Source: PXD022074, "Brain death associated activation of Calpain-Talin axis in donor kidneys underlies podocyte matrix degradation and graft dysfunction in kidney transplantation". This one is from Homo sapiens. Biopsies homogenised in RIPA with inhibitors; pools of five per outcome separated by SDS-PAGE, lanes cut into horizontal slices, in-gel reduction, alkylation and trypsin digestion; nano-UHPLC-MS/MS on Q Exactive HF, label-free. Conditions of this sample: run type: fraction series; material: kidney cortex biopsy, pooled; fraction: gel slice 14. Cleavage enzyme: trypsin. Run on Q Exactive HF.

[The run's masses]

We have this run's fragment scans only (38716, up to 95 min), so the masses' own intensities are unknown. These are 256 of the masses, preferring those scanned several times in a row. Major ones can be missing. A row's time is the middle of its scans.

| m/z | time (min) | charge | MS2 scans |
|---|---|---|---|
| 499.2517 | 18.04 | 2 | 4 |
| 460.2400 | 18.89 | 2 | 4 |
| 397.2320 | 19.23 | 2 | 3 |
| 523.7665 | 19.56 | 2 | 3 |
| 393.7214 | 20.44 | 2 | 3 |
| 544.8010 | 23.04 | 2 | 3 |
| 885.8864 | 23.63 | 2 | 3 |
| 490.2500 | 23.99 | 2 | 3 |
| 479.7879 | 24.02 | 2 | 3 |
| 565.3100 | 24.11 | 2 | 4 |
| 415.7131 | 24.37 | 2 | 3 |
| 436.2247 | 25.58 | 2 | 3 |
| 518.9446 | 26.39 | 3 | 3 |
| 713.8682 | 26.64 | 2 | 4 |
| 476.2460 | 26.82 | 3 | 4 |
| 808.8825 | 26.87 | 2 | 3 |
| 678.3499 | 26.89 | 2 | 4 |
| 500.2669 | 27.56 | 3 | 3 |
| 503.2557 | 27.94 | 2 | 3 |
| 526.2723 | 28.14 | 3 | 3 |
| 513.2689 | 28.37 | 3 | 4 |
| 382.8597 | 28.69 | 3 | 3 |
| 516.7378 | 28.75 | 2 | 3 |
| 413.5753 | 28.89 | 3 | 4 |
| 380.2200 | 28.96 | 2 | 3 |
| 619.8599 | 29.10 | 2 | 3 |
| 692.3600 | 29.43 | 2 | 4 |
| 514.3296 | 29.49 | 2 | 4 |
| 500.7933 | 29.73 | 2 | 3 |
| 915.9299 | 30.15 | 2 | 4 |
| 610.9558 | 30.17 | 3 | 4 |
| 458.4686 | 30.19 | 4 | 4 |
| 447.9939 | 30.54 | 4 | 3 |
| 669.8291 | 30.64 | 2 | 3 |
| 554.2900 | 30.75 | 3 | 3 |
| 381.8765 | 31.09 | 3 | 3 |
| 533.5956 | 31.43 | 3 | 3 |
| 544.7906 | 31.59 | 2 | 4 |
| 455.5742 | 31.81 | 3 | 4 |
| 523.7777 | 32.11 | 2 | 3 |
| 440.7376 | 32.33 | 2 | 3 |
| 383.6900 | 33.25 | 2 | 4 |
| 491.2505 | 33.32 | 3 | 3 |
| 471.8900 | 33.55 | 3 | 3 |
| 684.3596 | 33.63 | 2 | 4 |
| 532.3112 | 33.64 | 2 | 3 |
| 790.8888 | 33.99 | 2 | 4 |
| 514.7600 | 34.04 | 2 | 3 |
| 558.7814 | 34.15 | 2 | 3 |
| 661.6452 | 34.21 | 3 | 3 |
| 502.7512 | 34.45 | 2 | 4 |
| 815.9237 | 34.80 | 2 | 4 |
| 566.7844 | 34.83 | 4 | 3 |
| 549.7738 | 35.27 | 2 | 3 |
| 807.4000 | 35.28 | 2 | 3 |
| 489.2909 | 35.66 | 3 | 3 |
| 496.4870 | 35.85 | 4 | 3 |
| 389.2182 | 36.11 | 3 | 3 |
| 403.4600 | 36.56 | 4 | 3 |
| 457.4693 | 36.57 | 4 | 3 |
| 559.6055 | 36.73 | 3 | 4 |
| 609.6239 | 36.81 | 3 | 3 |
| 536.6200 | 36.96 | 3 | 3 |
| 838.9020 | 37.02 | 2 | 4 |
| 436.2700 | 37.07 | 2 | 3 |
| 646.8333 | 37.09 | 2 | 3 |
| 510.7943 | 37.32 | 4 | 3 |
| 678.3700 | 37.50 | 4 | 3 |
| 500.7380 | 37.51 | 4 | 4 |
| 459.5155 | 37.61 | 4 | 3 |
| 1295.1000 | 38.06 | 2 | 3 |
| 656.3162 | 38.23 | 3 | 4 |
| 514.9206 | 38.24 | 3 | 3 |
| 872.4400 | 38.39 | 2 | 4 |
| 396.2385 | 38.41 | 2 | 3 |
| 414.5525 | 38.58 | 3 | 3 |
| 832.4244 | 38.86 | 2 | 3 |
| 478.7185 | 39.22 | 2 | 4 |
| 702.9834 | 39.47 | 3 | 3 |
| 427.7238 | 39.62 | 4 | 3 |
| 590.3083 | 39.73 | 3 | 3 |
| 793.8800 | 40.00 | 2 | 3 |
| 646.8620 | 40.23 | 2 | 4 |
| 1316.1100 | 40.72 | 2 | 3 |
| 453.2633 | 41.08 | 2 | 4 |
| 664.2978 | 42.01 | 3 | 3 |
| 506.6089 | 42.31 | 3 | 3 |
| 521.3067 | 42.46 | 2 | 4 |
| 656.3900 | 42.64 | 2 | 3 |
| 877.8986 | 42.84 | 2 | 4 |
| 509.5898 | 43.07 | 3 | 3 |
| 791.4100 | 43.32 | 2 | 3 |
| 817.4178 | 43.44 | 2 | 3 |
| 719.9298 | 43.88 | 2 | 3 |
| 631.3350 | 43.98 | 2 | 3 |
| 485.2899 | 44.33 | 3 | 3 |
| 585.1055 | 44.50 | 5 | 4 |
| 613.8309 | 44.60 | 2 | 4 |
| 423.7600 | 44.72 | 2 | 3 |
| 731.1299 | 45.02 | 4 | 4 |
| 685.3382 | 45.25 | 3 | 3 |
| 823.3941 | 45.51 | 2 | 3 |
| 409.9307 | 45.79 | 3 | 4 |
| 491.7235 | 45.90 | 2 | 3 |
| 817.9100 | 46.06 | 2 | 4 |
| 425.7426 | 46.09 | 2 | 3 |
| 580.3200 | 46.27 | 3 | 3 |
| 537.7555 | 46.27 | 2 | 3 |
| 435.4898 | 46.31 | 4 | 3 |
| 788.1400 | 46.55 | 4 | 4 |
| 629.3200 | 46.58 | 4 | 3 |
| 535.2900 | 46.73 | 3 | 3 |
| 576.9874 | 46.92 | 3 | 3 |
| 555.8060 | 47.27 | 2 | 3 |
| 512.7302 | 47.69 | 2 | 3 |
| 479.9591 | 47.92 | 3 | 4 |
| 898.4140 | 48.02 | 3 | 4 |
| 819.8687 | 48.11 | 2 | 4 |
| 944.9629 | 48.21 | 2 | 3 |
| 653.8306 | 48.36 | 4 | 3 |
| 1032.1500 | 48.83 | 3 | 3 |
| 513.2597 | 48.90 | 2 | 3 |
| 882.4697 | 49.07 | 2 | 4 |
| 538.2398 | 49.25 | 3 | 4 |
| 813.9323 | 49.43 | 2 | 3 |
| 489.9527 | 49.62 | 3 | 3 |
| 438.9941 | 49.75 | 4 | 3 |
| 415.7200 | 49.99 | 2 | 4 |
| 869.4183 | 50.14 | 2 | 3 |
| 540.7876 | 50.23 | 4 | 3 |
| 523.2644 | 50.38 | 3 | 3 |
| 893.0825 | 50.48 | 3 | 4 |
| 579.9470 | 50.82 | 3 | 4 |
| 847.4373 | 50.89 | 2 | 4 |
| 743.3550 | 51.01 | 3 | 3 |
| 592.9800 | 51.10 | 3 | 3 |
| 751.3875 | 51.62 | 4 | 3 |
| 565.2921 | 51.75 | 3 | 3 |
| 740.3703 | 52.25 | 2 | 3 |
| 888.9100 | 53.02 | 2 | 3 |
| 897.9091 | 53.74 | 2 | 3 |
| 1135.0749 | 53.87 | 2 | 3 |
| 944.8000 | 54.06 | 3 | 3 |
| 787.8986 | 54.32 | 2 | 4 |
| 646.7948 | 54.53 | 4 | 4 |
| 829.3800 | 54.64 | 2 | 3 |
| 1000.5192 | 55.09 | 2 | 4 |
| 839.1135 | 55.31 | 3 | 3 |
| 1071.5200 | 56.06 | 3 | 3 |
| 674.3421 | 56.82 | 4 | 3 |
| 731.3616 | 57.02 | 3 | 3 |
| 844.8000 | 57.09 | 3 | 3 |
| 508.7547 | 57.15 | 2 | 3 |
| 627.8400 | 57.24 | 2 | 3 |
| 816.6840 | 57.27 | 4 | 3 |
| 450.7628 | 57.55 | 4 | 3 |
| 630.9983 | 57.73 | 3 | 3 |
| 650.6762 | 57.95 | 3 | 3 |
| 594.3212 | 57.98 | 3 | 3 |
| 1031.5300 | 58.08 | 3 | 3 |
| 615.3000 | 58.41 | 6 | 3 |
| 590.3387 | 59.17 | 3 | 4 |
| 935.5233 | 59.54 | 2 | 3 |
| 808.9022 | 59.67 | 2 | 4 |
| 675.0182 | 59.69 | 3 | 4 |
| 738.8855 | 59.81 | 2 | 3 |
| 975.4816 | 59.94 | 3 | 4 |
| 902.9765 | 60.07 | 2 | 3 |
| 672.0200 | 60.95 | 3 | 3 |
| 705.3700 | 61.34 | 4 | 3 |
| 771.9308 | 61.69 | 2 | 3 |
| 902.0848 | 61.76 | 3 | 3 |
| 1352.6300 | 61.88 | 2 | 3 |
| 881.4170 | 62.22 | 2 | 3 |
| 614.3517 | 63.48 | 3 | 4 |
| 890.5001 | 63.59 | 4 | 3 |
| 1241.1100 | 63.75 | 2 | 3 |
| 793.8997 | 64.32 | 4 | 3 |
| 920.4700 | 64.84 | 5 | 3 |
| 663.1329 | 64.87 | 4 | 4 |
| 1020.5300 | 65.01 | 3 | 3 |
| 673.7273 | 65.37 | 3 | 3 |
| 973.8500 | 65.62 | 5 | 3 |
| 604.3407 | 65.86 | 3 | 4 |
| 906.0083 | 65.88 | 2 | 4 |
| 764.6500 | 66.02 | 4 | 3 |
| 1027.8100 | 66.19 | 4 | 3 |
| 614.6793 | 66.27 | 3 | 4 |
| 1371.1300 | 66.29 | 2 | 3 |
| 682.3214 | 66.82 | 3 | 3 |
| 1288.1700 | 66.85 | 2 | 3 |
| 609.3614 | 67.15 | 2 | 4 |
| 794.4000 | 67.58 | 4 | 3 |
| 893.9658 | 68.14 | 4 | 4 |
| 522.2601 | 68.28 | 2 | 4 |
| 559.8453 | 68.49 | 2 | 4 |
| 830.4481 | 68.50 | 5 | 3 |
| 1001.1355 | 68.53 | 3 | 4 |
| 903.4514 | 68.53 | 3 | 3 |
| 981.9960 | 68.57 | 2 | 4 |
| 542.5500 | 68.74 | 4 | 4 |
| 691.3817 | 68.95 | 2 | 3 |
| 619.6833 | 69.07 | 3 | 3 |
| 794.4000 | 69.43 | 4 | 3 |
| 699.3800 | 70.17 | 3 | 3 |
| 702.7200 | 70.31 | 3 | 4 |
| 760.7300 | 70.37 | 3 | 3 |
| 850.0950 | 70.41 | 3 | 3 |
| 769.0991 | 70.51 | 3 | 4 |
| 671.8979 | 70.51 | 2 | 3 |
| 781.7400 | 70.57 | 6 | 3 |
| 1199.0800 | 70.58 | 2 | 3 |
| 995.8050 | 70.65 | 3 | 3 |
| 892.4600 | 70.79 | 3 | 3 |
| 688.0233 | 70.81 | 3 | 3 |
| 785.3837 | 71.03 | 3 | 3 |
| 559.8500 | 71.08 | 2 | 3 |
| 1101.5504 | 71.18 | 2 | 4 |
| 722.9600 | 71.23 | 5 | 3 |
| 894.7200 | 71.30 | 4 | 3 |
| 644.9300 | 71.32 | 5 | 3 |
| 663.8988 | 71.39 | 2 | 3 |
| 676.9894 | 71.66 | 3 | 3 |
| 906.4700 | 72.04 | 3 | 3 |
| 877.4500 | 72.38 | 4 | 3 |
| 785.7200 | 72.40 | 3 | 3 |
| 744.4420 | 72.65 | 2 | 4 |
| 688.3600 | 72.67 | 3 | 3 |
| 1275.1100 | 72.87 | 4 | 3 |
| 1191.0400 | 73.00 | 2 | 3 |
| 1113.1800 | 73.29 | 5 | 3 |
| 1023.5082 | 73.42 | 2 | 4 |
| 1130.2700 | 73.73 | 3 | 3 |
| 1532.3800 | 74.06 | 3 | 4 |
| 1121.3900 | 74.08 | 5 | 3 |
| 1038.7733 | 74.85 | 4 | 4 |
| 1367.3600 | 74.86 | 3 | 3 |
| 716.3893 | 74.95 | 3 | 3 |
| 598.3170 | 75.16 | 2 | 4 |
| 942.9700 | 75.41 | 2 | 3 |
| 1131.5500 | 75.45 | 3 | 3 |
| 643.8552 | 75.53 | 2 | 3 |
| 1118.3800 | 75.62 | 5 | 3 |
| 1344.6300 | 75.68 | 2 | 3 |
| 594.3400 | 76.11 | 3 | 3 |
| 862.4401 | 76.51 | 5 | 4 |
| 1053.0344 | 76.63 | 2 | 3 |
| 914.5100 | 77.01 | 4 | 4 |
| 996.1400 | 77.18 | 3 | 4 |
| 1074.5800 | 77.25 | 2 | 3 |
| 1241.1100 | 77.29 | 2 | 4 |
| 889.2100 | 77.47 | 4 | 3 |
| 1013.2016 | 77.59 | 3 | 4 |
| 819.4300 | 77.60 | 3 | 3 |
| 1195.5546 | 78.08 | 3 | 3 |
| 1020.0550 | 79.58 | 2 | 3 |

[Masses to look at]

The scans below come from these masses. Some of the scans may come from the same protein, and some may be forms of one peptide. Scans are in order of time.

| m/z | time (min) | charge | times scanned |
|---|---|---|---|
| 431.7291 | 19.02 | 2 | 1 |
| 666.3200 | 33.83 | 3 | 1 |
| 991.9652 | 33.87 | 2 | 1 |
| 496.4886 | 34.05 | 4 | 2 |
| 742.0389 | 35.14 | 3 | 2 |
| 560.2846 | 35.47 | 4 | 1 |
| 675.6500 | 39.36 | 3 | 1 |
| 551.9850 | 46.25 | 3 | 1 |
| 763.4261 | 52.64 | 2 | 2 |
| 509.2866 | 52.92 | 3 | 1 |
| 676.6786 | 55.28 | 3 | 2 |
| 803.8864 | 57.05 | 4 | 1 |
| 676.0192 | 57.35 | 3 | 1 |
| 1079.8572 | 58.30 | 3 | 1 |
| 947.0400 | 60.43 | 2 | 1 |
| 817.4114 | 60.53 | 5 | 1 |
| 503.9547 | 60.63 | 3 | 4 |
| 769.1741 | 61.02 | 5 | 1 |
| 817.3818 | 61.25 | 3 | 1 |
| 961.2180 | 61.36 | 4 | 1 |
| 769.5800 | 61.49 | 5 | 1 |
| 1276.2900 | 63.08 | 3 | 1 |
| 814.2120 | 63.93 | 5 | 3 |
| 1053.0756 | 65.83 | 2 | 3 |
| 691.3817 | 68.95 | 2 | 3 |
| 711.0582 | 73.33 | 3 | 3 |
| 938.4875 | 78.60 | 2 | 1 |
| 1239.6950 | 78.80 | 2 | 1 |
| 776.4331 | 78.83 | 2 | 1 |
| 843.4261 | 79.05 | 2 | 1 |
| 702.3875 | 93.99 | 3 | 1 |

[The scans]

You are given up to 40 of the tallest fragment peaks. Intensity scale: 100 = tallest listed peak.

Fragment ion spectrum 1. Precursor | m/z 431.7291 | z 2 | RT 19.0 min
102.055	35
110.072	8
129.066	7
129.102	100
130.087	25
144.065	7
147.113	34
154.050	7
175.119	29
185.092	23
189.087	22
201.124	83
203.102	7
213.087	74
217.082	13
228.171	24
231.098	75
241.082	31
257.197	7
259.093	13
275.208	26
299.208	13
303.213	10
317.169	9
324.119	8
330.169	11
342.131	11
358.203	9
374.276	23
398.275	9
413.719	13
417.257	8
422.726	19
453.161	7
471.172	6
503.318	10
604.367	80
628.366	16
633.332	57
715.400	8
Suggested sequence: (+42.01)-SETEVKK
Conf.: 0.90
From: Betaine--homocysteine S-methyltransferase 1 (BHMT, Q93088)
Annotated peaks:
a(1)	102.055
y(1)-H2O	129.102
y(1)-NH3	130.087
y(1)	147.113
internal VK	228.171
a(2)	231.098
b(2)-H2O	241.082
y(2)-H2O	257.197
b(2)	259.093
y(2)	275.208
internal TEV	330.169
b(3)-H2O	342.131
y(6)-H2O^2+	358.203
y(3)	374.276
precursor-H2O^2+	422.726
b(4)-H2O	471.172
y(4)	503.318
y(5)	604.367
y(6)-H2O	715.400

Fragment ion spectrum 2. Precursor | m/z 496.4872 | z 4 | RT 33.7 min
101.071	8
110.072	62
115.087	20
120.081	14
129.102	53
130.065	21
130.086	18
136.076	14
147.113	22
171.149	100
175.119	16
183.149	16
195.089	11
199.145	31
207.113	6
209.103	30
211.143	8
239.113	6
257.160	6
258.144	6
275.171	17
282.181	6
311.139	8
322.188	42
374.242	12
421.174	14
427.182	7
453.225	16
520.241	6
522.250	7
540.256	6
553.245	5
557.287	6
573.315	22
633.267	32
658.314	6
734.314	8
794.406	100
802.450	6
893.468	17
Suggested sequence: AHLMSQPLAYHTPDC(+57.02)NK
Conf.: 0.99
From: Betaine--homocysteine S-methyltransferase 1 (BHMT, Q93088)
Annotated peaks:
Imm-Q	101.071
Imm-H	110.072
y(1)-H2O	129.102
y(1)-NH3	130.086
Imm-Y	136.076
y(1)	147.113
b(2)	209.103
internal PLA	282.181
b(3)	322.188
y(7)-H2O^2+	427.182
b(4)	453.225
b(5)-H2O	522.250
b(5)	540.256
y(9)^2+	553.245
y(5)	633.267
y(11)^2+	658.314
y(6)	734.314

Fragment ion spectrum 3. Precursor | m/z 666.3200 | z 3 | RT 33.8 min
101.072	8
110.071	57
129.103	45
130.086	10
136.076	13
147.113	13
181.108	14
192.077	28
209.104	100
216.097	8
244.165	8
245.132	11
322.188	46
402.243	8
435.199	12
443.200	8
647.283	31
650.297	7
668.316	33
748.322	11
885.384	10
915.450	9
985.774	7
Against scan 2, this peptide measures about 14.02 Da heavier. Recurring here: that scan's b(2), b(3) and y(1). Shifted by that mass: that scan's y(5) to 647.283, y(6) to 748.322.
Suggested sequence: AHLMSQPLAYHTPDC(+71.04)NK
Conf.: 0.70
From: Betaine--homocysteine S-methyltransferase 1 (BHMT, Q93088), if the peptide is right
Annotated peaks:
Imm-Q	101.072
Imm-H	110.071
y(1)-H2O	129.103
y(1)-NH3	130.086
Imm-Y	136.076
y(1)	147.113
a(2)	181.108
b(2)	209.104
internal SQ	216.097
internal LM	245.132
b(3)	322.188
y(3)	435.199
y(7)^2+	443.200
y(5)	647.283
b(6)-H2O	650.297
b(6)	668.316
y(6)	748.322
y(7)	885.384

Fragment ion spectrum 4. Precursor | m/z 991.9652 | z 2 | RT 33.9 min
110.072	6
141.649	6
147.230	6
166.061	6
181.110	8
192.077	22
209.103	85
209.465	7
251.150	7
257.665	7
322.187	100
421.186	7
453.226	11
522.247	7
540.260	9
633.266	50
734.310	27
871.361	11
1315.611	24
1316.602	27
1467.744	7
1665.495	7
Same neutral mass as scan 2, at another charge and at about the same time. Shared peaks include that scan's b(2), b(3), b(4), b(5), y(5) and y(6).
Suggested sequence: AHLMSQPLAYHTPDC(+57.02)NK
Conf.: 0.99
From: Betaine--homocysteine S-methyltransferase 1 (BHMT, Q93088)
Annotated peaks:
Imm-H	110.072
a(2)	181.110
b(2)	209.103
internal HL	251.150
b(3)	322.187
y(3)	421.186
b(4)	453.226
b(5)-H2O	522.247
b(5)	540.260
y(5)	633.266
y(6)	734.310
y(7)	871.361
y(11)	1315.611

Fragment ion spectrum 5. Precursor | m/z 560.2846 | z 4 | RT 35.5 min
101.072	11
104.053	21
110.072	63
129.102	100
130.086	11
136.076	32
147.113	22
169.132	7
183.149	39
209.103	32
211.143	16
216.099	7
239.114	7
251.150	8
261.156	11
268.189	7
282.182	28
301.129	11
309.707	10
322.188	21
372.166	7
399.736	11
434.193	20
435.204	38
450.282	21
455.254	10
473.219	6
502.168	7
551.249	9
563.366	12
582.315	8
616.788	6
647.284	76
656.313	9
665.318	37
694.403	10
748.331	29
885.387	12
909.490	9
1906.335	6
Suggested sequence: LKAHLMSQPLAYHTPDC(+71.04)NK
Conf.: 0.75
From: Betaine--homocysteine S-methyltransferase 1 (BHMT, Q93088), if the peptide is right
Annotated peaks:
Imm-Q	101.072
Imm-M	104.053
Imm-H	110.072
y(1)-H2O	129.102
y(1)-NH3	130.086
Imm-Y	136.076
y(1)	147.113
internal PL-CO	183.149
internal AH	209.103
internal PL	211.143
internal SQ	216.099
internal HT	239.114
internal HL	251.150
y(2)	261.156
b(5)^2+	282.182
internal YH	301.129
internal AHL	322.188
internal AYH	372.166
y(7)-H2O^2+	434.193
y(3)	435.204
b(4)	450.282
b(8)^2+	455.254
y(9)-H2O^2+	551.249
b(5)	563.366
y(10)^2+	616.788
y(5)	647.284
y(11)-H2O^2+	656.313
y(11)^2+	665.318
b(6)	694.403
y(6)	748.331
y(7)	885.387
b(8)	909.490

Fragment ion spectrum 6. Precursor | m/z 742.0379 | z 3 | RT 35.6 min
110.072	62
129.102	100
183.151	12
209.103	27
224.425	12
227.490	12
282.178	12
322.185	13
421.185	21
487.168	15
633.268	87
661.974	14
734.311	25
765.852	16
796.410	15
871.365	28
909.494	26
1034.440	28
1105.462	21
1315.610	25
Against scan 4, the neutral mass is about 241.18 Da heavier. Recurring here: scan 4's y(3), y(5), y(6), y(7) and y(11).
Suggested sequence: LKAHLMSQPLAYHTPDC(+57.02)NK
Conf.: 0.90
From: Betaine--homocysteine S-methyltransferase 1 (BHMT, Q93088)
Annotated peaks:
Imm-H	110.072
y(1)-H2O	129.102
internal AH	209.103
internal PLA	282.178
internal AHL	322.185
y(3)	421.185
y(5)	633.268
y(6)	734.311
y(13)^2+	765.852
b(14)^2+	796.410
y(7)	871.365
b(8)	909.494
y(8)	1034.440
y(9)	1105.462
y(11)	1315.610

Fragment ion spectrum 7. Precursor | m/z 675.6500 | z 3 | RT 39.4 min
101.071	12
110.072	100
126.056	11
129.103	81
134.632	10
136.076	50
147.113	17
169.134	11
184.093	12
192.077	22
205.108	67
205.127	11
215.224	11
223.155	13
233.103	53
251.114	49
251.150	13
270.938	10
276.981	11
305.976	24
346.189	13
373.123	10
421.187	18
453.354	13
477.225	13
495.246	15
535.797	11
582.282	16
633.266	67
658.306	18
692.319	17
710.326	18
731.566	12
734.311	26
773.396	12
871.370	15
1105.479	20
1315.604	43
Relative to scan 2, this peptide measures about 42.01 Da heavier. Shared peaks include scan 2's y(1), y(5), y(6) and y(11)^2+. Shifted by that mass: scan 2's b(2) to 251.114, b(4) to 495.246.
Suggested sequence: (+42.01)-AHLMSQPLAYHTPDC(+57.02)NK
Conf.: 0.85
From: Betaine--homocysteine S-methyltransferase 1 (BHMT, Q93088)
Annotated peaks:
Imm-Q	101.071
Imm-H	110.072
y(1)-H2O	129.103
Imm-Y	136.076
y(1)	147.113
internal HL-CO	223.155
b(2)-H2O	233.103
b(2)	251.114
internal HL	251.150
b(3)-H2O	346.189
y(3)	421.187
b(4)-H2O	477.225
b(4)	495.246
y(5)	633.266
y(11)^2+	658.306
b(6)-H2O	692.319
b(6)	710.326
y(6)	734.311
y(7)	871.370
y(9)	1105.479
y(11)	1315.604

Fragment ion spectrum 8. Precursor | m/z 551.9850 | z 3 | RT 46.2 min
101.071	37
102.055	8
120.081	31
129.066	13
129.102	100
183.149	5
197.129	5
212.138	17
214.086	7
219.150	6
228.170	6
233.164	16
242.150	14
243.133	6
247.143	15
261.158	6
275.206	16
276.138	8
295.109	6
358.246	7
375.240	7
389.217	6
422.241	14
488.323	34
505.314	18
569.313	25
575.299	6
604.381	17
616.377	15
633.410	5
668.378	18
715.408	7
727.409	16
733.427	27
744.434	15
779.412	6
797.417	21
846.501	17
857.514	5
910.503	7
Suggested sequence: KVFLQQLEVFM(+15.99)KK
Conf.: 0.99
From: Betaine--homocysteine S-methyltransferase 1 (BHMT, Q93088)
Annotated peaks:
Imm-Q	101.071
Imm-E	102.055
Imm-F	120.081
y(1)-H2O	129.102
b(2)	228.170
y(2)	275.206
b(3)	375.240
internal FLQ	389.217
y(3)	422.241
b(4)	488.323
y(4)-CH4SO	505.314
y(4)	569.313
y(9)-NH3^2+	575.299
y(5)-CH4SO	604.381
b(5)	616.377
y(5)	668.378
b(6)-NH3	727.409
b(6)	744.434
y(6)-H2O	779.412
y(6)	797.417
y(7)-CH4SO	846.501
b(7)	857.514
y(7)	910.503

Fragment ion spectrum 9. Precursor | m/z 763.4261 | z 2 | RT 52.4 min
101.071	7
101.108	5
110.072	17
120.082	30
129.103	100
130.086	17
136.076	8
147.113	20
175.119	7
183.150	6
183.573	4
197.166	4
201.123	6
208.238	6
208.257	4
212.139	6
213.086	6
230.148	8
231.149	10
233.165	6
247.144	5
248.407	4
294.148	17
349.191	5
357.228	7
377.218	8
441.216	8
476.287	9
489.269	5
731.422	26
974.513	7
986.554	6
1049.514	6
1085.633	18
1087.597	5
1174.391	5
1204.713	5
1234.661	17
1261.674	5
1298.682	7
Compared with scan 8, this peptide measures about 128.10 Da lighter. Moved by the same mass: that scan's y(2) to 147.113 (y(1) here), y(3) to 294.148 (y(2) here), y(4) to 441.216 (y(3) here).
Suggested sequence: KVFLQQLEVFM(+15.99)K
Conf.: 0.90
From: Betaine--homocysteine S-methyltransferase 1 (BHMT, Q93088)
Annotated peaks:
Imm-Q	101.071
a(1)	101.108
Imm-F	120.082
y(1)-H2O	129.103
y(1)-NH3	130.086
y(1)	147.113
y(2)-CH4SO	230.148
y(2)	294.148
b(3)-H2O	357.228
y(3)-CH4SO	377.218
y(3)	441.216
y(4)-CH4SO	476.287
internal LEVF	489.269
precursor-CH4SO^2+	731.422
b(9)	1085.633
y(10)	1298.682

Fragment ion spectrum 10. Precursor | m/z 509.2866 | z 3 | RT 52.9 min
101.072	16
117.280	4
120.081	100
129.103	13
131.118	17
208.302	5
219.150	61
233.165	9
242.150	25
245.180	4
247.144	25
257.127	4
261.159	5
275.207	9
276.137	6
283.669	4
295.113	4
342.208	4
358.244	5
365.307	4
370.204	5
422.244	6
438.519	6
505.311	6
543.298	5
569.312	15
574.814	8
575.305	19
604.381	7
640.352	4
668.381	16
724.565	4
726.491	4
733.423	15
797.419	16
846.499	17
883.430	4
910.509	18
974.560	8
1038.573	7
Compared with scan 8, the neutral mass is about 128.10 Da lighter. The peaks in common include scan 8's y(2), y(3), y(4), y(5), y(6) and y(7). Moved by the same mass: scan 8's b(3) to 247.144 (b(2) here).
Suggested sequence: VFLQQLEVFM(+15.99)KK
Conf.: 0.99
From: Betaine--homocysteine S-methyltransferase 1 (BHMT, Q93088)
Annotated peaks:
Imm-Q	101.072
Imm-F	120.081
y(1)-H2O	129.103
a(2)	219.150
internal FL-CO	233.165
internal LQ	242.150
b(2)	247.144
internal QQ	257.127
internal FL	261.159
y(2)	275.207
internal M(+15.99)K	276.137
internal FM(+15.99)	295.113
y(3)-CH4SO	358.244
y(3)	422.244
y(4)-CH4SO	505.311
y(4)	569.312
y(9)-H2O^2+	574.814
y(9)-NH3^2+	575.305
y(5)-CH4SO	604.381
y(10)^2+	640.352
y(5)	668.381
y(6)-CH4SO	733.423
y(6)	797.419
y(7)	910.509
y(8)	1038.573

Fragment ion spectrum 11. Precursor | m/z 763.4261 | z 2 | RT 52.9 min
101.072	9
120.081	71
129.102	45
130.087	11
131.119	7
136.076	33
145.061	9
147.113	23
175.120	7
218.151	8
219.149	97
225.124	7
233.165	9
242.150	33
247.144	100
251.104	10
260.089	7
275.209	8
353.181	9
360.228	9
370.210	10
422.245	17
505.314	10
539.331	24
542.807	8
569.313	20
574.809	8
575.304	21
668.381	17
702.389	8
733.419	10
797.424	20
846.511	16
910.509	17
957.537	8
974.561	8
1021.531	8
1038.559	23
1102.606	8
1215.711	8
Same neutral mass as scan 10, in a different charge state and at about the same time. The peaks in common include scan 10's b(2), y(2), y(3), y(4), y(5), y(6), y(7) and y(8).
Suggested sequence: VFLQQLEVFM(+15.99)KK
Conf.: 0.99
From: Betaine--homocysteine S-methyltransferase 1 (BHMT, Q93088)
Annotated peaks:
Imm-Q	101.072
Imm-F	120.081
y(1)-H2O	129.102
y(1)-NH3	130.087
y(1)	147.113
a(2)	219.149
internal LQ	242.150
b(2)	247.144
y(2)	275.209
b(3)	360.228
internal LQQ	370.210
y(3)	422.245
y(4)-CH4SO	505.314
y(4)	569.313
y(9)-H2O^2+	574.809
y(9)-NH3^2+	575.304
y(5)	668.381
y(6)	797.424
y(7)-CH4SO	846.511
y(7)	910.509
b(8)	957.537
y(8)-NH3	1021.531
y(8)	1038.559
y(10)-CH4SO	1215.711

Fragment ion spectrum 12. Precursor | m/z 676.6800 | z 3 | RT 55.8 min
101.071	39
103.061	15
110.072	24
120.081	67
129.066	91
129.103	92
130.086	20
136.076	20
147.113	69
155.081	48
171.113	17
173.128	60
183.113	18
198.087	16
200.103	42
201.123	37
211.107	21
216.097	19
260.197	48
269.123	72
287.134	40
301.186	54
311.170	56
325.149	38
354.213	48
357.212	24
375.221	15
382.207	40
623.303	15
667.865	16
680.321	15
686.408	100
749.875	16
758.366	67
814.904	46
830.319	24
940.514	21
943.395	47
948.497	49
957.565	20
Suggested sequence: AGASIIGVNC(+57.02)HFDPTIS(+27.99)LK
Conf.: 0.90
From: Betaine--homocysteine S-methyltransferase 1 (BHMT, Q93088)
Annotated peaks:
a(2)	101.071
Imm-H	110.072
Imm-F	120.081
b(2)	129.066
y(1)-H2O	129.103
y(1)-NH3	130.086
y(1)	147.113
internal IG	171.113
internal SI-CO	173.128
internal SI-H2O	183.113
internal GAS-H2O	198.087
b(3)	200.103
internal SI	201.123
internal GAS	216.097
y(2)	260.197
b(4)-H2O	269.123
b(4)	287.134
y(3)-H2O	357.212
y(3)	375.221
b(5)-H2O	382.207
y(10)^2+	623.303
y(11)^2+	680.321
y(6)	686.408
y(13)^2+	758.366
y(14)^2+	814.904
y(8)	948.497

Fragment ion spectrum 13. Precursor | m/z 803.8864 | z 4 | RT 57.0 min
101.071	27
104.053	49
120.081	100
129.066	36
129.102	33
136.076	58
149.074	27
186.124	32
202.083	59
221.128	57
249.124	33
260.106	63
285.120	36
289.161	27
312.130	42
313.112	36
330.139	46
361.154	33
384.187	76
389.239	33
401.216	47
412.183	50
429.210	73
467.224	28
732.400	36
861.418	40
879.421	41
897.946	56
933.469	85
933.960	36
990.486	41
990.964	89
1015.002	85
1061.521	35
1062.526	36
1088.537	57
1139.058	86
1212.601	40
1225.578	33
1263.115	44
Suggested sequence: AGSNVMQTFTFYASEDKLEN(+0.98)RGNYVLEK
Conf.: 0.45
Next best: AGSNVMQTFTFYASEDKLENRGN(+0.98)YVLEK (0.40)
The site of the modification is ambiguous.
From: Betaine--homocysteine S-methyltransferase 1 (BHMT, Q93088)
Annotated peaks, taking the likeliest candidate:
a(2)	101.071
Imm-M	104.053
Imm-F	120.081
b(2)	129.066
y(1)-H2O	129.102
Imm-Y	136.076
internal SN	202.083
internal TF-CO	221.128
internal TF	249.124
internal MQ	260.106
b(4)-H2O	312.130
b(4)-NH3	313.112
b(4)	330.139
internal MQT	361.154
y(3)	389.239
a(5)	401.216
b(5)-NH3	412.183
b(5)	429.210
y(12)^2+	732.400
y(15)^2+	897.946
y(16)^2+	933.469
y(17)^2+	1015.002
y(18)^2+	1088.537
y(19)^2+	1139.058
y(20)^2+	1212.601
y(21)^2+	1263.115

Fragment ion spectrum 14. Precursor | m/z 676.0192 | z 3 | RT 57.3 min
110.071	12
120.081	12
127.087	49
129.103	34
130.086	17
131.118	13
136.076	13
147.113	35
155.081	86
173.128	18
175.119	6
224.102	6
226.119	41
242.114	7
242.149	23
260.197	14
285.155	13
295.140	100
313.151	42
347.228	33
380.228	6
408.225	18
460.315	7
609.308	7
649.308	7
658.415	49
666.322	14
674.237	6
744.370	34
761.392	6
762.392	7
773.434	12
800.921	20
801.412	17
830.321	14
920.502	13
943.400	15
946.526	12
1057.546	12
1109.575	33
Suggested sequence: (+26.02)-AGASIIGVNC(+57.02)HFDPTISLK
Conf.: 0.90
From: Betaine--homocysteine S-methyltransferase 1 (BHMT, Q93088)
Annotated peaks:
Imm-H	110.071
Imm-F	120.081
a(2)	127.087
y(1)-H2O	129.103
y(1)-NH3	130.086
y(1)	147.113
b(2)	155.081
b(3)	226.119
y(2)	260.197
a(4)	285.155
b(4)-H2O	295.140
b(4)	313.151
y(3)	347.228
b(5)-H2O	408.225
y(4)	460.315
y(10)^2+	609.308
y(6)	658.415
y(11)^2+	666.322
y(13)^2+	744.370
y(7)	773.434
y(14)^2+	800.921
y(8)	920.502

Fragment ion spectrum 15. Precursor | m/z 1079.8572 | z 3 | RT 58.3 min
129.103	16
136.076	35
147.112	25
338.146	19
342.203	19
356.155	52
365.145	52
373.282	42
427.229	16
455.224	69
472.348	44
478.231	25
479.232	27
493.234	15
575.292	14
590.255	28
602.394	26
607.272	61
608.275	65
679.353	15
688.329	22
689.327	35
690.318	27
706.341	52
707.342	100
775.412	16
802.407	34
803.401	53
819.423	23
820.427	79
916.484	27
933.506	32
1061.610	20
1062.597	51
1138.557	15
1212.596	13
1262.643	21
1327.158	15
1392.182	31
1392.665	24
Suggested sequence: (+26.02)-AGSNVMQTFTFYASEDKLENRGNYVLEK
Conf.: 0.35
From: Betaine--homocysteine S-methyltransferase 1 (BHMT, Q93088), if the peptide is right
Annotated peaks:
y(1)-H2O	129.103
Imm-Y	136.076
y(1)	147.112
b(4)-H2O	338.146
b(4)	356.155
a(5)	427.229
b(5)	455.224
y(19)^2+	1138.557
y(21)^2+	1262.643
y(23)^2+	1392.182

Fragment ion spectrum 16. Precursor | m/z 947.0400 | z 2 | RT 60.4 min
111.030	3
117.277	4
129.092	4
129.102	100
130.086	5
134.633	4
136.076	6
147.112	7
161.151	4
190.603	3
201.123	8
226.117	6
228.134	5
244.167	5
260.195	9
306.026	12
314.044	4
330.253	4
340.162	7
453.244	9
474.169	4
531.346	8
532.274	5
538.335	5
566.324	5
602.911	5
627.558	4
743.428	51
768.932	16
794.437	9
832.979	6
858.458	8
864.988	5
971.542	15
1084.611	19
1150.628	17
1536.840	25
Suggested sequence: DIKPQNLLLDPDTAVLK
Conf.: 0.99
From: Glycogen synthase kinase-3 beta (GSK3B, P49841)
Annotated peaks:
y(1)-H2O	129.102
y(1)-NH3	130.086
y(1)	147.112
a(2)	201.123
internal PQ	226.117
internal NL	228.134
y(2)	260.195
internal PQN	340.162
internal PQNL	453.244
y(5)	531.346
internal PQNLL	566.324
y(7)	743.428
y(14)^2+	768.932
y(15)^2+	832.979
y(8)	858.458
b(16)-H2O^2+	864.988
y(9)	971.542
y(10)	1084.611
b(10)	1150.628
y(14)	1536.840

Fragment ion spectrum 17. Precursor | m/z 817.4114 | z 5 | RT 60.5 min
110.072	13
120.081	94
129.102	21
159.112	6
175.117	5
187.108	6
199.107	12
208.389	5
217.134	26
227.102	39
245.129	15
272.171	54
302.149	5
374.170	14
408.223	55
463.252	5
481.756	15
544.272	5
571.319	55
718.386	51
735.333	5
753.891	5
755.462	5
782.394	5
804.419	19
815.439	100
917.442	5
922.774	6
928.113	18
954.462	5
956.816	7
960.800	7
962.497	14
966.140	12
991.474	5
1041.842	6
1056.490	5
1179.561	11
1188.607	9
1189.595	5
Suggested sequence: LKAHLM(+15.99)SQPLAYHTPDC(+57.02)NKQGFIDLPEFPFGLEPR
Conf.: 0.90
From: Betaine--homocysteine S-methyltransferase 1 (BHMT, Q93088)
Annotated peaks:
Imm-H	110.072
Imm-F	120.081
y(1)	175.117
internal TP	199.107
b(4)-NH3^2+	217.134
internal PE	227.102
internal FP	245.129
y(2)	272.171
internal PFG	302.149
internal PEF	374.170
y(7)^2+	408.223
b(8)^2+	463.252
y(8)^2+	481.756
internal PFGLE	544.272
y(5)	571.319
y(6)	718.386
b(13)^2+	753.891
b(14)^2+	804.419
y(7)	815.439
b(24)^3+	928.113
y(8)	962.497
y(10)	1188.607

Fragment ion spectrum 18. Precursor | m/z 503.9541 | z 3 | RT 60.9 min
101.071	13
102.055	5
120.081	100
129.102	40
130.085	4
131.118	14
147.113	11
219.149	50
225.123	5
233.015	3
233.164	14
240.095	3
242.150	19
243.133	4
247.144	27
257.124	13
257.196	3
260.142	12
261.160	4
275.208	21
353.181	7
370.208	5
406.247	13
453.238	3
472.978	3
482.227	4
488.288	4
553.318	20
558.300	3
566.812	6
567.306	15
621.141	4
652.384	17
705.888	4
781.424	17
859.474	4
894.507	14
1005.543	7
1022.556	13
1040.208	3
Relative to scan 11, this peptide measures about 16.00 Da lighter. Recurring here: that scan's b(2), y(1) and y(2). Moved by the same mass: scan 11's y(3) to 406.247, y(4) to 553.318, y(5) to 652.384, y(6) to 781.424, y(7) to 894.507.
Suggested sequence: VFLQQLEVFMKK
Conf.: 0.99
From: Betaine--homocysteine S-methyltransferase 1 (BHMT, Q93088)
Annotated peaks:
Imm-Q	101.071
Imm-E	102.055
Imm-F	120.081
y(1)-H2O	129.102
y(1)-NH3	130.085
y(1)	147.113
a(2)	219.149
internal LE-H2O	225.123
internal FL-CO	233.164
internal LQ	242.150
internal LE	243.133
b(2)	247.144
internal QQ	257.124
y(2)-H2O	257.196
internal MK	260.142
internal FL	261.160
y(2)	275.208
internal LQQ	370.208
y(3)	406.247
b(4)	488.288
y(4)	553.318
y(9)-H2O^2+	566.812
y(9)-NH3^2+	567.306
y(5)	652.384
y(11)^2+	705.888
y(6)	781.424
y(7)	894.507
y(8)-NH3	1005.543
y(8)	1022.556

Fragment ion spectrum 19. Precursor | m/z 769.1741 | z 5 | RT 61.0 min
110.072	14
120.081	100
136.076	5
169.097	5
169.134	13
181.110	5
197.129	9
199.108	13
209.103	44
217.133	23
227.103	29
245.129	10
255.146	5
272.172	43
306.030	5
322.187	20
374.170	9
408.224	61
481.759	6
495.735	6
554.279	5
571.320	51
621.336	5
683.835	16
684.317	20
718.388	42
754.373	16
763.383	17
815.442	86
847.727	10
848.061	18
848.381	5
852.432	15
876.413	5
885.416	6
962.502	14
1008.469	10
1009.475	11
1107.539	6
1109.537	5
Compared with scan 17, this peptide measures about 241.19 Da lighter. The peaks in common include that scan's y(2), y(5), y(6), y(7), y(7)^2+, y(8) and y(8)^2+. Moved by the same mass, divided by the ion's charge: that scan's b(14)^2+ to 683.835 (b(12)^2+ here), b(24)^3+ to 847.727 (b(22)^3+ here).
Suggested sequence: AHLM(+15.99)SQPLAYHTPDC(+57.02)NKQGFIDLPEFPFGLEPR
Conf.: 0.90
From: Betaine--homocysteine S-methyltransferase 1 (BHMT, Q93088)
Annotated peaks:
Imm-H	110.072
Imm-F	120.081
Imm-Y	136.076
a(2)	181.110
internal TP	199.108
b(2)	209.103
internal FP-CO	217.133
internal PE	227.103
internal FP	245.129
y(2)-NH3	255.146
y(2)	272.172
b(3)	322.187
internal PEF	374.170
y(7)^2+	408.224
y(8)^2+	481.759
y(5)	571.320
b(12)^2+	683.835
b(6)	684.317
y(6)	718.388
y(7)	815.442
b(22)^3+	847.727
b(22)^3+ iso1	848.061
b(23)^3+	885.416
y(8)	962.502

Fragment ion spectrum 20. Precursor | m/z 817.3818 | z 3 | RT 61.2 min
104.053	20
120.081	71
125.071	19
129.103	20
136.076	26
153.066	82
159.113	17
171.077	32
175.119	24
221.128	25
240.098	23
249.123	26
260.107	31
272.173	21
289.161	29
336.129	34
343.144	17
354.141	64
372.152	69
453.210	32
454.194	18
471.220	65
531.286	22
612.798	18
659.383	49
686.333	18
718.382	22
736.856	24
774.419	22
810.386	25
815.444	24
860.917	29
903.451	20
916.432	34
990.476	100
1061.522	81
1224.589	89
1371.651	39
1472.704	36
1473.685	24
Suggested sequence: (+42.01)-AGSNVMQTFTFYASEDKLENR
Conf.: 0.85
From: Betaine--homocysteine S-methyltransferase 1 (BHMT, Q93088)
Annotated peaks:
Imm-M	104.053
Imm-F	120.081
Imm-Y	136.076
b(2)-H2O	153.066
b(2)	171.077
y(1)	175.119
internal TF-CO	221.128
b(3)-H2O	240.098
internal TF	249.123
internal MQ	260.107
y(2)	289.161
b(4)-H2O	354.141
b(4)	372.152
b(5)-H2O	453.210
b(5)-NH3	454.194
b(5)	471.220
y(4)	531.286
y(10)^2+	612.798
y(5)	659.383
y(11)^2+	686.333
y(12)^2+	736.856
y(6)	774.419
y(13)^2+	810.386
y(14)^2+	860.917
y(7)	903.451
y(15)-NH3^2+	916.432
y(8)	990.476
y(9)	1061.522
y(10)	1224.589
y(11)	1371.651
y(12)	1472.704

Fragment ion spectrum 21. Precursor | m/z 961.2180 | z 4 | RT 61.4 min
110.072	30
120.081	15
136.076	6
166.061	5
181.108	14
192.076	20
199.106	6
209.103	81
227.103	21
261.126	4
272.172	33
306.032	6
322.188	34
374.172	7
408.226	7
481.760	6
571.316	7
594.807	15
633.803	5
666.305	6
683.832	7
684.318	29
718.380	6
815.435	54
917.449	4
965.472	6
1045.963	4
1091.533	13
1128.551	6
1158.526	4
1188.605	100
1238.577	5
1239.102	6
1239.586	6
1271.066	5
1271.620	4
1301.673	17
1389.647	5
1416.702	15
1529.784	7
The same neutral mass as scan 19, at another charge and at about the same time. The peaks in common include scan 19's b(6), b(12)^2+, y(2), y(5), y(6), y(7), y(7)^2+ and y(8)^2+.
Suggested sequence: AHLM(+15.99)SQPLAYHTPDC(+57.02)NKQGFIDLPEFPFGLEPR
Conf.: 0.99
From: Betaine--homocysteine S-methyltransferase 1 (BHMT, Q93088)
Annotated peaks:
Imm-H	110.072
Imm-F	120.081
Imm-Y	136.076
a(2)	181.108
internal TP	199.106
b(2)	209.103
internal PE	227.103
internal LM(+15.99)	261.126
y(2)	272.172
b(3)	322.188
internal PEF	374.172
y(7)^2+	408.226
y(8)^2+	481.760
y(5)	571.316
y(10)^2+	594.807
b(6)-H2O	666.305
b(12)^2+	683.832
b(6)	684.318
y(6)	718.380
y(7)	815.435
b(9)	965.472
b(18)-H2O^2+	1045.963
y(9)	1091.533
b(10)	1128.551
y(10)	1188.605
b(22)^2+	1271.066
y(11)	1301.673
y(12)	1416.702
y(13)	1529.784

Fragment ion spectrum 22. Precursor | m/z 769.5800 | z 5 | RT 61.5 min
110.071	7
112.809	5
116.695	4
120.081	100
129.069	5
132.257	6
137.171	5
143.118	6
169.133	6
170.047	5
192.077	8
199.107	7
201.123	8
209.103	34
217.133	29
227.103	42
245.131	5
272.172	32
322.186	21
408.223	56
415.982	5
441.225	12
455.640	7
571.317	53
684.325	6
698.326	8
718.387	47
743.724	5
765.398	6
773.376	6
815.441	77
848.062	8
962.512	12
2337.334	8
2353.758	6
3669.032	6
Suggested sequence: AHLM(+15.99)SQPLAYHTPDC(+57.02)NKQGFIDLPEFPFGLEPR with an M+2 precursor
Conf.: 0.75
Next best: AHLM(+15.99)SQPLAYHTPDC(+57.02)N(+0.98)KQGFIDLPEFPFGLEPR with an M+1 precursor (0.05)
The 1 Da shift has two readings: isotope or deamidation.
From: Betaine--homocysteine S-methyltransferase 1 (BHMT, Q93088)
Annotated peaks, taking the likeliest candidate:
Imm-H	110.071
Imm-F	120.081
internal TP	199.107
b(2)	209.103
internal PE	227.103
y(2)	272.172
b(3)	322.186
y(7)^2+	408.223
y(5)	571.317
y(6)	718.387
y(13)^2+	765.398
y(7)	815.441
y(8)	962.512

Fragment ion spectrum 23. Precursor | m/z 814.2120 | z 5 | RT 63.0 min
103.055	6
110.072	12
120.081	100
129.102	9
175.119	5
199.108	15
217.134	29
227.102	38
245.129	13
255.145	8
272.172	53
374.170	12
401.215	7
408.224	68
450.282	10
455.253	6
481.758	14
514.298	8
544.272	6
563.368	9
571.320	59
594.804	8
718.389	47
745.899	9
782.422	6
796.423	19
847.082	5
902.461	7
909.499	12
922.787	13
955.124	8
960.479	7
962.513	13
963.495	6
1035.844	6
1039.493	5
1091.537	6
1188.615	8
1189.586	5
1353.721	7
Relative to scan 17, the neutral mass is about 16.00 Da lighter. Shared peaks include that scan's y(1), y(2), y(5), y(6), y(7)^2+, y(8), y(8)^2+ and y(10). Moved by the same mass, divided by the ion's charge: that scan's b(8)^2+ to 455.253, b(13)^2+ to 745.899, b(14)^2+ to 796.423, b(24)^3+ to 922.787.
Suggested sequence: LKAHLMSQPLAYHTPDC(+57.02)NKQGFIDLPEFPFGLEPR
Conf.: 0.99
From: Betaine--homocysteine S-methyltransferase 1 (BHMT, Q93088)
Annotated peaks:
Imm-H	110.072
Imm-F	120.081
y(1)	175.119
internal TP	199.108
b(4)-NH3^2+	217.134
internal PE	227.102
internal LM	245.129
y(2)-NH3	255.145
y(2)	272.172
internal PEF	374.170
y(3)	401.215
y(7)^2+	408.224
b(4)	450.282
b(8)^2+	455.253
y(8)^2+	481.758
y(4)	514.298
b(5)	563.368
y(5)	571.320
y(10)^2+	594.804
y(6)	718.389
b(13)^2+	745.899
b(14)^2+	796.423
b(16)^2+	902.461
b(8)	909.499
b(24)^3+	922.787
b(25)^3+	960.479
y(8)	962.513
b(27)^3+	1035.844
b(18)^2+	1039.493
y(10)	1188.615
b(12)	1353.721

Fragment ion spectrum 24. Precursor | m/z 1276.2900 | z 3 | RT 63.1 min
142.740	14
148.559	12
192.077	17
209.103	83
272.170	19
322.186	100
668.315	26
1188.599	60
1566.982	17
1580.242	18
Suggested sequence: AHLMSQPLAYHTPDC(+57.02)NKQGFIDLPEFPFGLEPR with an M+1 precursor
Conf.: 0.35
Next best: AHLMSQPLAYHTPDC(+57.02)N(+0.98)KQGFIDLPEFPFGLEPR (0.20); AHLMSQPLAYHTPDC(+57.02)NKQ(+0.98)GFIDLPEFPFGLEPR (0.05)
The 1 Da shift has two readings: isotope or deamidation.
From: Betaine--homocysteine S-methyltransferase 1 (BHMT, Q93088), if the peptide is right
Annotated peaks, taking the likeliest candidate:
b(2)	209.103
y(2)	272.170
b(3)	322.186
b(6)	668.315
y(10)	1188.599

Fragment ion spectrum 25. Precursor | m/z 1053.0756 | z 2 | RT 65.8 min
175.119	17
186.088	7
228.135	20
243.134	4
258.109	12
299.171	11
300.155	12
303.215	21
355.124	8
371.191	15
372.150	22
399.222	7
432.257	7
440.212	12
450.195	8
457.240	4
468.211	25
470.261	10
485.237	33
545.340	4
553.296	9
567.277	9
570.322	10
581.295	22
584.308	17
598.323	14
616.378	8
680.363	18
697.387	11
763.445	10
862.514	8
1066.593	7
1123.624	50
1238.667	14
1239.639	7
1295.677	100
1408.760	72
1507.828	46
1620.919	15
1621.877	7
Suggested sequence: LNAGEIVIGDGGFVFALEKR
Conf.: 0.99
From: Betaine--homocysteine S-methyltransferase 1 (BHMT, Q93088)
Annotated peaks:
y(1)	175.119
internal NA	186.088
b(2)	228.135
internal EI	243.134
internal AGE	258.109
b(3)	299.171
internal GEI	300.155
y(2)	303.215
internal AGEI	371.191
internal NAGE	372.150
internal GEIV	399.222
y(3)	432.257
a(5)	457.240
b(5)-NH3	468.211
b(5)	485.237
y(4)	545.340
a(6)	570.322
b(6)-NH3	581.295
b(6)	598.323
y(5)	616.378
b(7)-NH3	680.363
b(7)	697.387
y(6)	763.445
y(7)	862.514
y(9)	1066.593
y(10)	1123.624
y(11)	1238.667
y(12)	1295.677
y(13)	1408.760
y(14)	1507.828
y(15)	1620.919

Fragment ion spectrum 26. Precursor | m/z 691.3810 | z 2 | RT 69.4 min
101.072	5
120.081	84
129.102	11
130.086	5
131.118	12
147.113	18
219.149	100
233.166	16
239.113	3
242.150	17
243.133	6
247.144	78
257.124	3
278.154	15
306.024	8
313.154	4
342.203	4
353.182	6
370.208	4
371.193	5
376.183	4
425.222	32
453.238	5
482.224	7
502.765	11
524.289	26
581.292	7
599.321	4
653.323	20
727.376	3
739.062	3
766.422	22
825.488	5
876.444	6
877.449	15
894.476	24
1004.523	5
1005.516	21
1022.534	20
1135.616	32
Relative to scan 18, the neutral mass is about 128.09 Da lighter. Shared peaks include that scan's b(2) and y(1). Shifted by that mass: scan 18's y(3) to 278.154 (y(2) here), y(4) to 425.222 (y(3) here), y(5) to 524.289 (y(4) here), y(7) to 766.422 (y(6) here), y(8) to 894.476 (y(7) here).
Suggested sequence: VFLQQLEVFMK
Conf.: 0.99
From: Betaine--homocysteine S-methyltransferase 1 (BHMT, Q93088)
Annotated peaks:
Imm-Q	101.072
Imm-F	120.081
y(1)-H2O	129.102
y(1)-NH3	130.086
y(1)	147.113
a(2)	219.149
internal LQ	242.150
internal LE	243.133
b(2)	247.144
internal QQ	257.124
y(2)	278.154
internal LEV	342.203
internal QLE-H2O	353.182
internal LQQ	370.208
internal QLE	371.193
y(3)	425.222
y(8)-H2O^2+	502.765
y(4)	524.289
b(5)-NH3	599.321
y(6)	766.422
y(7)-NH3	877.449
y(7)	894.476
y(8)-H2O	1004.523
y(8)-NH3	1005.516
y(8)	1022.534
y(9)	1135.616

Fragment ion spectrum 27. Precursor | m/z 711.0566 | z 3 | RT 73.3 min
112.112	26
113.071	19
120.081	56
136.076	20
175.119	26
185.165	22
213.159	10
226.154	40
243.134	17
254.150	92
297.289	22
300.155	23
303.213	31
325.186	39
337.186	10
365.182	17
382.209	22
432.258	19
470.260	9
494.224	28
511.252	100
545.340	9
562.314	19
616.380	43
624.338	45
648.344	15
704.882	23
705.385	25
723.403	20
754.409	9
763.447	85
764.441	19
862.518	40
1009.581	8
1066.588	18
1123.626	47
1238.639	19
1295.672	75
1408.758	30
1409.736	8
Compared with scan 25, this peptide measures about 26.01 Da heavier. The peaks in common include scan 25's y(4), y(5), y(6), y(7), y(9), y(10), y(12) and y(13). Shifted by that mass: scan 25's b(2) to 254.150, b(3) to 325.186, b(5) to 511.252, b(6) to 624.338, b(7) to 723.403.
Suggested sequence: (+26.02)-LNAGEIVIGDGGFVFALEKR
Conf.: 0.90
From: Betaine--homocysteine S-methyltransferase 1 (BHMT, Q93088)
Annotated peaks:
a(1)	112.112
Imm-F	120.081
y(1)	175.119
internal IV-CO	185.165
internal IV	213.159
a(2)	226.154
internal EI	243.134
b(2)	254.150
internal GEI	300.155
y(2)	303.213
b(3)	325.186
b(4)-NH3	365.182
b(4)	382.209
y(3)	432.258
b(5)-NH3	494.224
b(5)	511.252
y(4)	545.340
y(10)^2+	562.314
y(5)	616.380
b(6)	624.338
y(12)^2+	648.344
y(13)^2+	704.882
precursor-NH3^3+	705.385
b(7)	723.403
y(14)^2+	754.409
y(6)	763.447
y(7)	862.518
y(8)	1009.581
y(9)	1066.588
y(10)	1123.626
y(11)	1238.639
y(12)	1295.672
y(13)	1408.758

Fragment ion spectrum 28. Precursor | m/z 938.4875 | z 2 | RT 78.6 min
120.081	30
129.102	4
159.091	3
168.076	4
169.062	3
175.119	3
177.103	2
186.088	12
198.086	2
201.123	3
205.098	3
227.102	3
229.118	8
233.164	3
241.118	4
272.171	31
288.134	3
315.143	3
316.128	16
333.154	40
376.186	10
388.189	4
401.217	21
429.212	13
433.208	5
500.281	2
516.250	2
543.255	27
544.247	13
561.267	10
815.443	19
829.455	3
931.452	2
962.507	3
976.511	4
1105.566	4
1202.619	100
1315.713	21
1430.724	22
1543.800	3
Relative to scan 23, the neutral mass is about 2191.06 Da lighter. The peaks in common include that scan's y(1), y(2), y(3) and y(8).
Suggested sequence: QGFIDLPE(+14.02)FPFGLEPR
Conf.: 0.85
From: Betaine--homocysteine S-methyltransferase 1 (BHMT, Q93088)
Annotated peaks:
Imm-F	120.081
b(2)-H2O	168.076
b(2)-NH3	169.062
y(1)	175.119
internal GF-CO	177.103
b(2)	186.088
internal ID-CO	201.123
internal GF	205.098
internal EP	227.102
internal ID	229.118
internal PE(+14.02)	241.118
y(2)	272.171
b(3)-H2O	315.143
b(3)-NH3	316.128
b(3)	333.154
internal FID	376.186
internal PE(+14.02)F	388.189
y(3)	401.217
b(4)-NH3	429.212
internal GFID	433.208
b(5)-H2O	543.255
b(5)-NH3	544.247
b(5)	561.267
y(7)	815.443
y(8)	962.507
y(9)	1105.566
y(10)	1202.619
y(11)	1315.713
y(12)	1430.724
y(13)	1543.800

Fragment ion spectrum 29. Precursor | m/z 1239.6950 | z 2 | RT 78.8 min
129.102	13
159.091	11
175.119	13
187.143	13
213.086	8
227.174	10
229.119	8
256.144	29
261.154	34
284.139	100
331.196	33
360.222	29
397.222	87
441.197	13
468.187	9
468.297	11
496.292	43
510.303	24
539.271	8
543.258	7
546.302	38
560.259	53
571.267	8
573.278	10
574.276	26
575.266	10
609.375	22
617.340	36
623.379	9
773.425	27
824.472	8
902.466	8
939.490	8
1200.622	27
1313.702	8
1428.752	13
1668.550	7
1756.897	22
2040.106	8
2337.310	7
Suggested sequence: ILPWLVSQLDLGQLEGVAWVNK
Conf.: 0.99
From: Interferon regulatory factor 3 (IRF3, Q14653)
Annotated peaks:
y(1)-H2O	129.102
Imm-W	159.091
b(2)	227.174
y(2)	261.154
y(3)	360.222
internal LPW	397.222
internal PWLV	496.292
b(4)	510.303
y(4)	546.302
y(5)	617.340
b(5)	623.379
y(7)	773.425
y(8)	902.466
y(11)	1200.622
y(12)	1313.702
y(13)	1428.752
y(16)	1756.897

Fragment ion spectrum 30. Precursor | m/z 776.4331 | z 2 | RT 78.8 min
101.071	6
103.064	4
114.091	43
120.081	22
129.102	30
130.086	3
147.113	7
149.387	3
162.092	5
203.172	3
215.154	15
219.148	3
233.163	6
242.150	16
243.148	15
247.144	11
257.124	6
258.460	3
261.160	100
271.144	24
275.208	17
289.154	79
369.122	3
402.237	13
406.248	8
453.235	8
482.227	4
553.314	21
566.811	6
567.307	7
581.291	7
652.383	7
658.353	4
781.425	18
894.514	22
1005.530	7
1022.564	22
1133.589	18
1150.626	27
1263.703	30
Relative to scan 18, the neutral mass is about 42.01 Da heavier. Recurring here: that scan's y(1), y(2), y(3), y(4), y(5), y(6), y(7) and y(8). Moved by the same mass: scan 18's b(2) to 289.154.
Suggested sequence: (+42.01)-VFLQQLEVFMKK
Conf.: 0.85
From: Betaine--homocysteine S-methyltransferase 1 (BHMT, Q93088)
Annotated peaks:
Imm-Q	101.071
a(1)	114.091
Imm-F	120.081
y(1)-H2O	129.102
y(1)-NH3	130.086
y(1)	147.113
internal VF-CO	219.148
internal LQ	242.150
internal VF	247.144
internal QQ	257.124
a(2)	261.160
b(2)-H2O	271.144
y(2)	275.208
b(2)	289.154
b(3)	402.237
y(3)	406.248
y(4)	553.314
y(9)-H2O^2+	566.811
y(9)-NH3^2+	567.307
y(5)	652.383
b(5)	658.353
y(6)	781.425
y(7)	894.514
y(8)-NH3	1005.530
y(8)	1022.564
y(9)-NH3	1133.589
y(9)	1150.626
y(10)	1263.703

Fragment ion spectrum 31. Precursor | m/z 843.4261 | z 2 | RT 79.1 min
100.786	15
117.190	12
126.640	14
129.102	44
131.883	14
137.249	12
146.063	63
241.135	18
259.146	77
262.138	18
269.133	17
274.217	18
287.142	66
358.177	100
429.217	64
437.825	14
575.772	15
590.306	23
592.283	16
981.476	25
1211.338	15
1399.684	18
Suggested sequence: (+26.02)-M(+15.99)LAAYLYEVSQLKD
Conf.: 0.90
From: Cytosolic non-specific dipeptidase (CNDP2, Q96KP4)
Annotated peaks:
a(1)	146.063
a(2)	259.146
y(2)	262.138
b(2)-H2O	269.133
b(2)	287.142
b(3)	358.177
b(4)	429.217
y(5)	590.306
b(5)	592.283
y(8)	981.476
y(12)	1399.684

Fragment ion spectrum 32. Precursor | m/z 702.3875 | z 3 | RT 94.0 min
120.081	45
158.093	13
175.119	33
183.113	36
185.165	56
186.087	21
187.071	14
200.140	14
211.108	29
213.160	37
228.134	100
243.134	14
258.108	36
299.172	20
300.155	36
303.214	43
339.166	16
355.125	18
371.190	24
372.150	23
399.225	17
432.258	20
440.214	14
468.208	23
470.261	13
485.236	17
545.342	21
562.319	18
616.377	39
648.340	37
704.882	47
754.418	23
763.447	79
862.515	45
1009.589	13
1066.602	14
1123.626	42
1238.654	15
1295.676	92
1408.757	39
The same neutral mass as scan 25, at another charge, but 28 min later. Recurring here: scan 25's y(5), y(6), y(7), y(9), y(10), y(11), y(12) and y(13).
Suggested sequence: LNAGEIVIGDGGFVFALEKR
Conf.: 0.99
From: Betaine--homocysteine S-methyltransferase 1 (BHMT, Q93088)
Annotated peaks:
Imm-F	120.081
y(1)-NH3	158.093
y(1)	175.119
internal IV-CO	185.165
internal NA	186.087
internal GE	187.071
a(2)	200.140
b(2)-NH3	211.108
internal IV	213.160
b(2)	228.134
internal EI	243.134
internal AGE	258.108
b(3)	299.172
internal GEI	300.155
y(2)	303.214
b(4)-NH3	339.166
internal AGEI	371.190
internal NAGE	372.150
internal GEIV	399.225
y(3)	432.258
b(5)-NH3	468.208
b(5)	485.236
y(4)	545.342
y(10)^2+	562.319
y(5)	616.377
y(12)^2+	648.340
y(13)^2+	704.882
y(14)^2+	754.418
y(6)	763.447
y(7)	862.515
y(8)	1009.589
y(9)	1066.602
y(10)	1123.626
y(11)	1238.654
y(12)	1295.676
y(13)	1408.757

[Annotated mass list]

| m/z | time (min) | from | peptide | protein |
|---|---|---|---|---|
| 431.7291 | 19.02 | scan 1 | (+42.01)-SETEVKK | BHMT |
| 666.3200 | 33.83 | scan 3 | AHLMSQPLAYHTPDC(+71.04)NK (uncertain) | BHMT, if the peptide is right |
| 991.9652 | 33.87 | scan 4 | AHLMSQPLAYHTPDC(+57.02)NK | BHMT |
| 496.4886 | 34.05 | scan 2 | AHLMSQPLAYHTPDC(+57.02)NK | BHMT |
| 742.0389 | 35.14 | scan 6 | LKAHLMSQPLAYHTPDC(+57.02)NK | BHMT |
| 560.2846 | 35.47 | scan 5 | LKAHLMSQPLAYHTPDC(+71.04)NK (uncertain) | BHMT, if the peptide is right |
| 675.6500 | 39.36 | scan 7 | (+42.01)-AHLMSQPLAYHTPDC(+57.02)NK | BHMT |
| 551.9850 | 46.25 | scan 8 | KVFLQQLEVFM(+15.99)KK | BHMT |
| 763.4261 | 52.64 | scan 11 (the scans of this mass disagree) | VFLQQLEVFM(+15.99)KK | BHMT |
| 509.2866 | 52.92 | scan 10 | VFLQQLEVFM(+15.99)KK | BHMT |
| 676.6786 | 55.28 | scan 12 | AGASIIGVNC(+57.02)HFDPTIS(+27.99)LK | BHMT |
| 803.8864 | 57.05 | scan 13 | AGSNVMQTFTFYASEDKLEN(+0.98)RGNYVLEK (site uncertain) | BHMT |
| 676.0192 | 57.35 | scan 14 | (+26.02)-AGASIIGVNC(+57.02)HFDPTISLK | BHMT |
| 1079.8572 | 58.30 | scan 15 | (+26.02)-AGSNVMQTFTFYASEDKLENRGNYVLEK (only a guess) | BHMT, if the peptide is right |
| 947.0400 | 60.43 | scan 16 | DIKPQNLLLDPDTAVLK | GSK3B |
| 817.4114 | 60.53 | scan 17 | LKAHLM(+15.99)SQPLAYHTPDC(+57.02)NKQGFIDLPEFPFGLEPR | BHMT |
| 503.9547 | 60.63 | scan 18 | VFLQQLEVFMKK | BHMT |
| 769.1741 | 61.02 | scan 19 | AHLM(+15.99)SQPLAYHTPDC(+57.02)NKQGFIDLPEFPFGLEPR | BHMT |
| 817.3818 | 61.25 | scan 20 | (+42.01)-AGSNVMQTFTFYASEDKLENR | BHMT |
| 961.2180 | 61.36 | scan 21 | AHLM(+15.99)SQPLAYHTPDC(+57.02)NKQGFIDLPEFPFGLEPR | BHMT |
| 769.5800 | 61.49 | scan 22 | AHLM(+15.99)SQPLAYHTPDC(+57.02)NKQGFIDLPEFPFGLEPR with an M+2 precursor (uncertain) | BHMT |
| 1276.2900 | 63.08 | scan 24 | AHLMSQPLAYHTPDC(+57.02)NKQGFIDLPEFPFGLEPR with an M+1 precursor (only a guess) | BHMT, if the peptide is right |
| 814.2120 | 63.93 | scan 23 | LKAHLMSQPLAYHTPDC(+57.02)NKQGFIDLPEFPFGLEPR | BHMT |
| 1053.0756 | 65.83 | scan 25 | LNAGEIVIGDGGFVFALEKR | BHMT |
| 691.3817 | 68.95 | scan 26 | VFLQQLEVFMK | BHMT |
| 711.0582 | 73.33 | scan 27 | (+26.02)-LNAGEIVIGDGGFVFALEKR | BHMT |
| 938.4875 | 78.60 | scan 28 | QGFIDLPE(+14.02)FPFGLEPR | BHMT |
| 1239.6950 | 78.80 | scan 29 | ILPWLVSQLDLGQLEGVAWVNK | IRF3 |
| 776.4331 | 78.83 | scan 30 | (+42.01)-VFLQQLEVFMKK | BHMT |
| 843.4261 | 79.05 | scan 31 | (+26.02)-M(+15.99)LAAYLYEVSQLKD | CNDP2 |
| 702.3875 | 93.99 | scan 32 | LNAGEIVIGDGGFVFALEKR | BHMT |

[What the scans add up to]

- Scans 1, 2, 4, 6, 7, 8, 9, 10, 11, 12, 13, 14, 17, 18, 19, 20, 21, 22, 23, 25, 26, 27, 28, 30 and 32: 14 peptides of Betaine--homocysteine S-methyltransferase 1 (BHMT, Q93088). These scans cover residues 17-36, 66-93, 133-151, 208-226 and 240-274 of its 406 residues. Scans 3, 5, 15 and 24 may belong here too.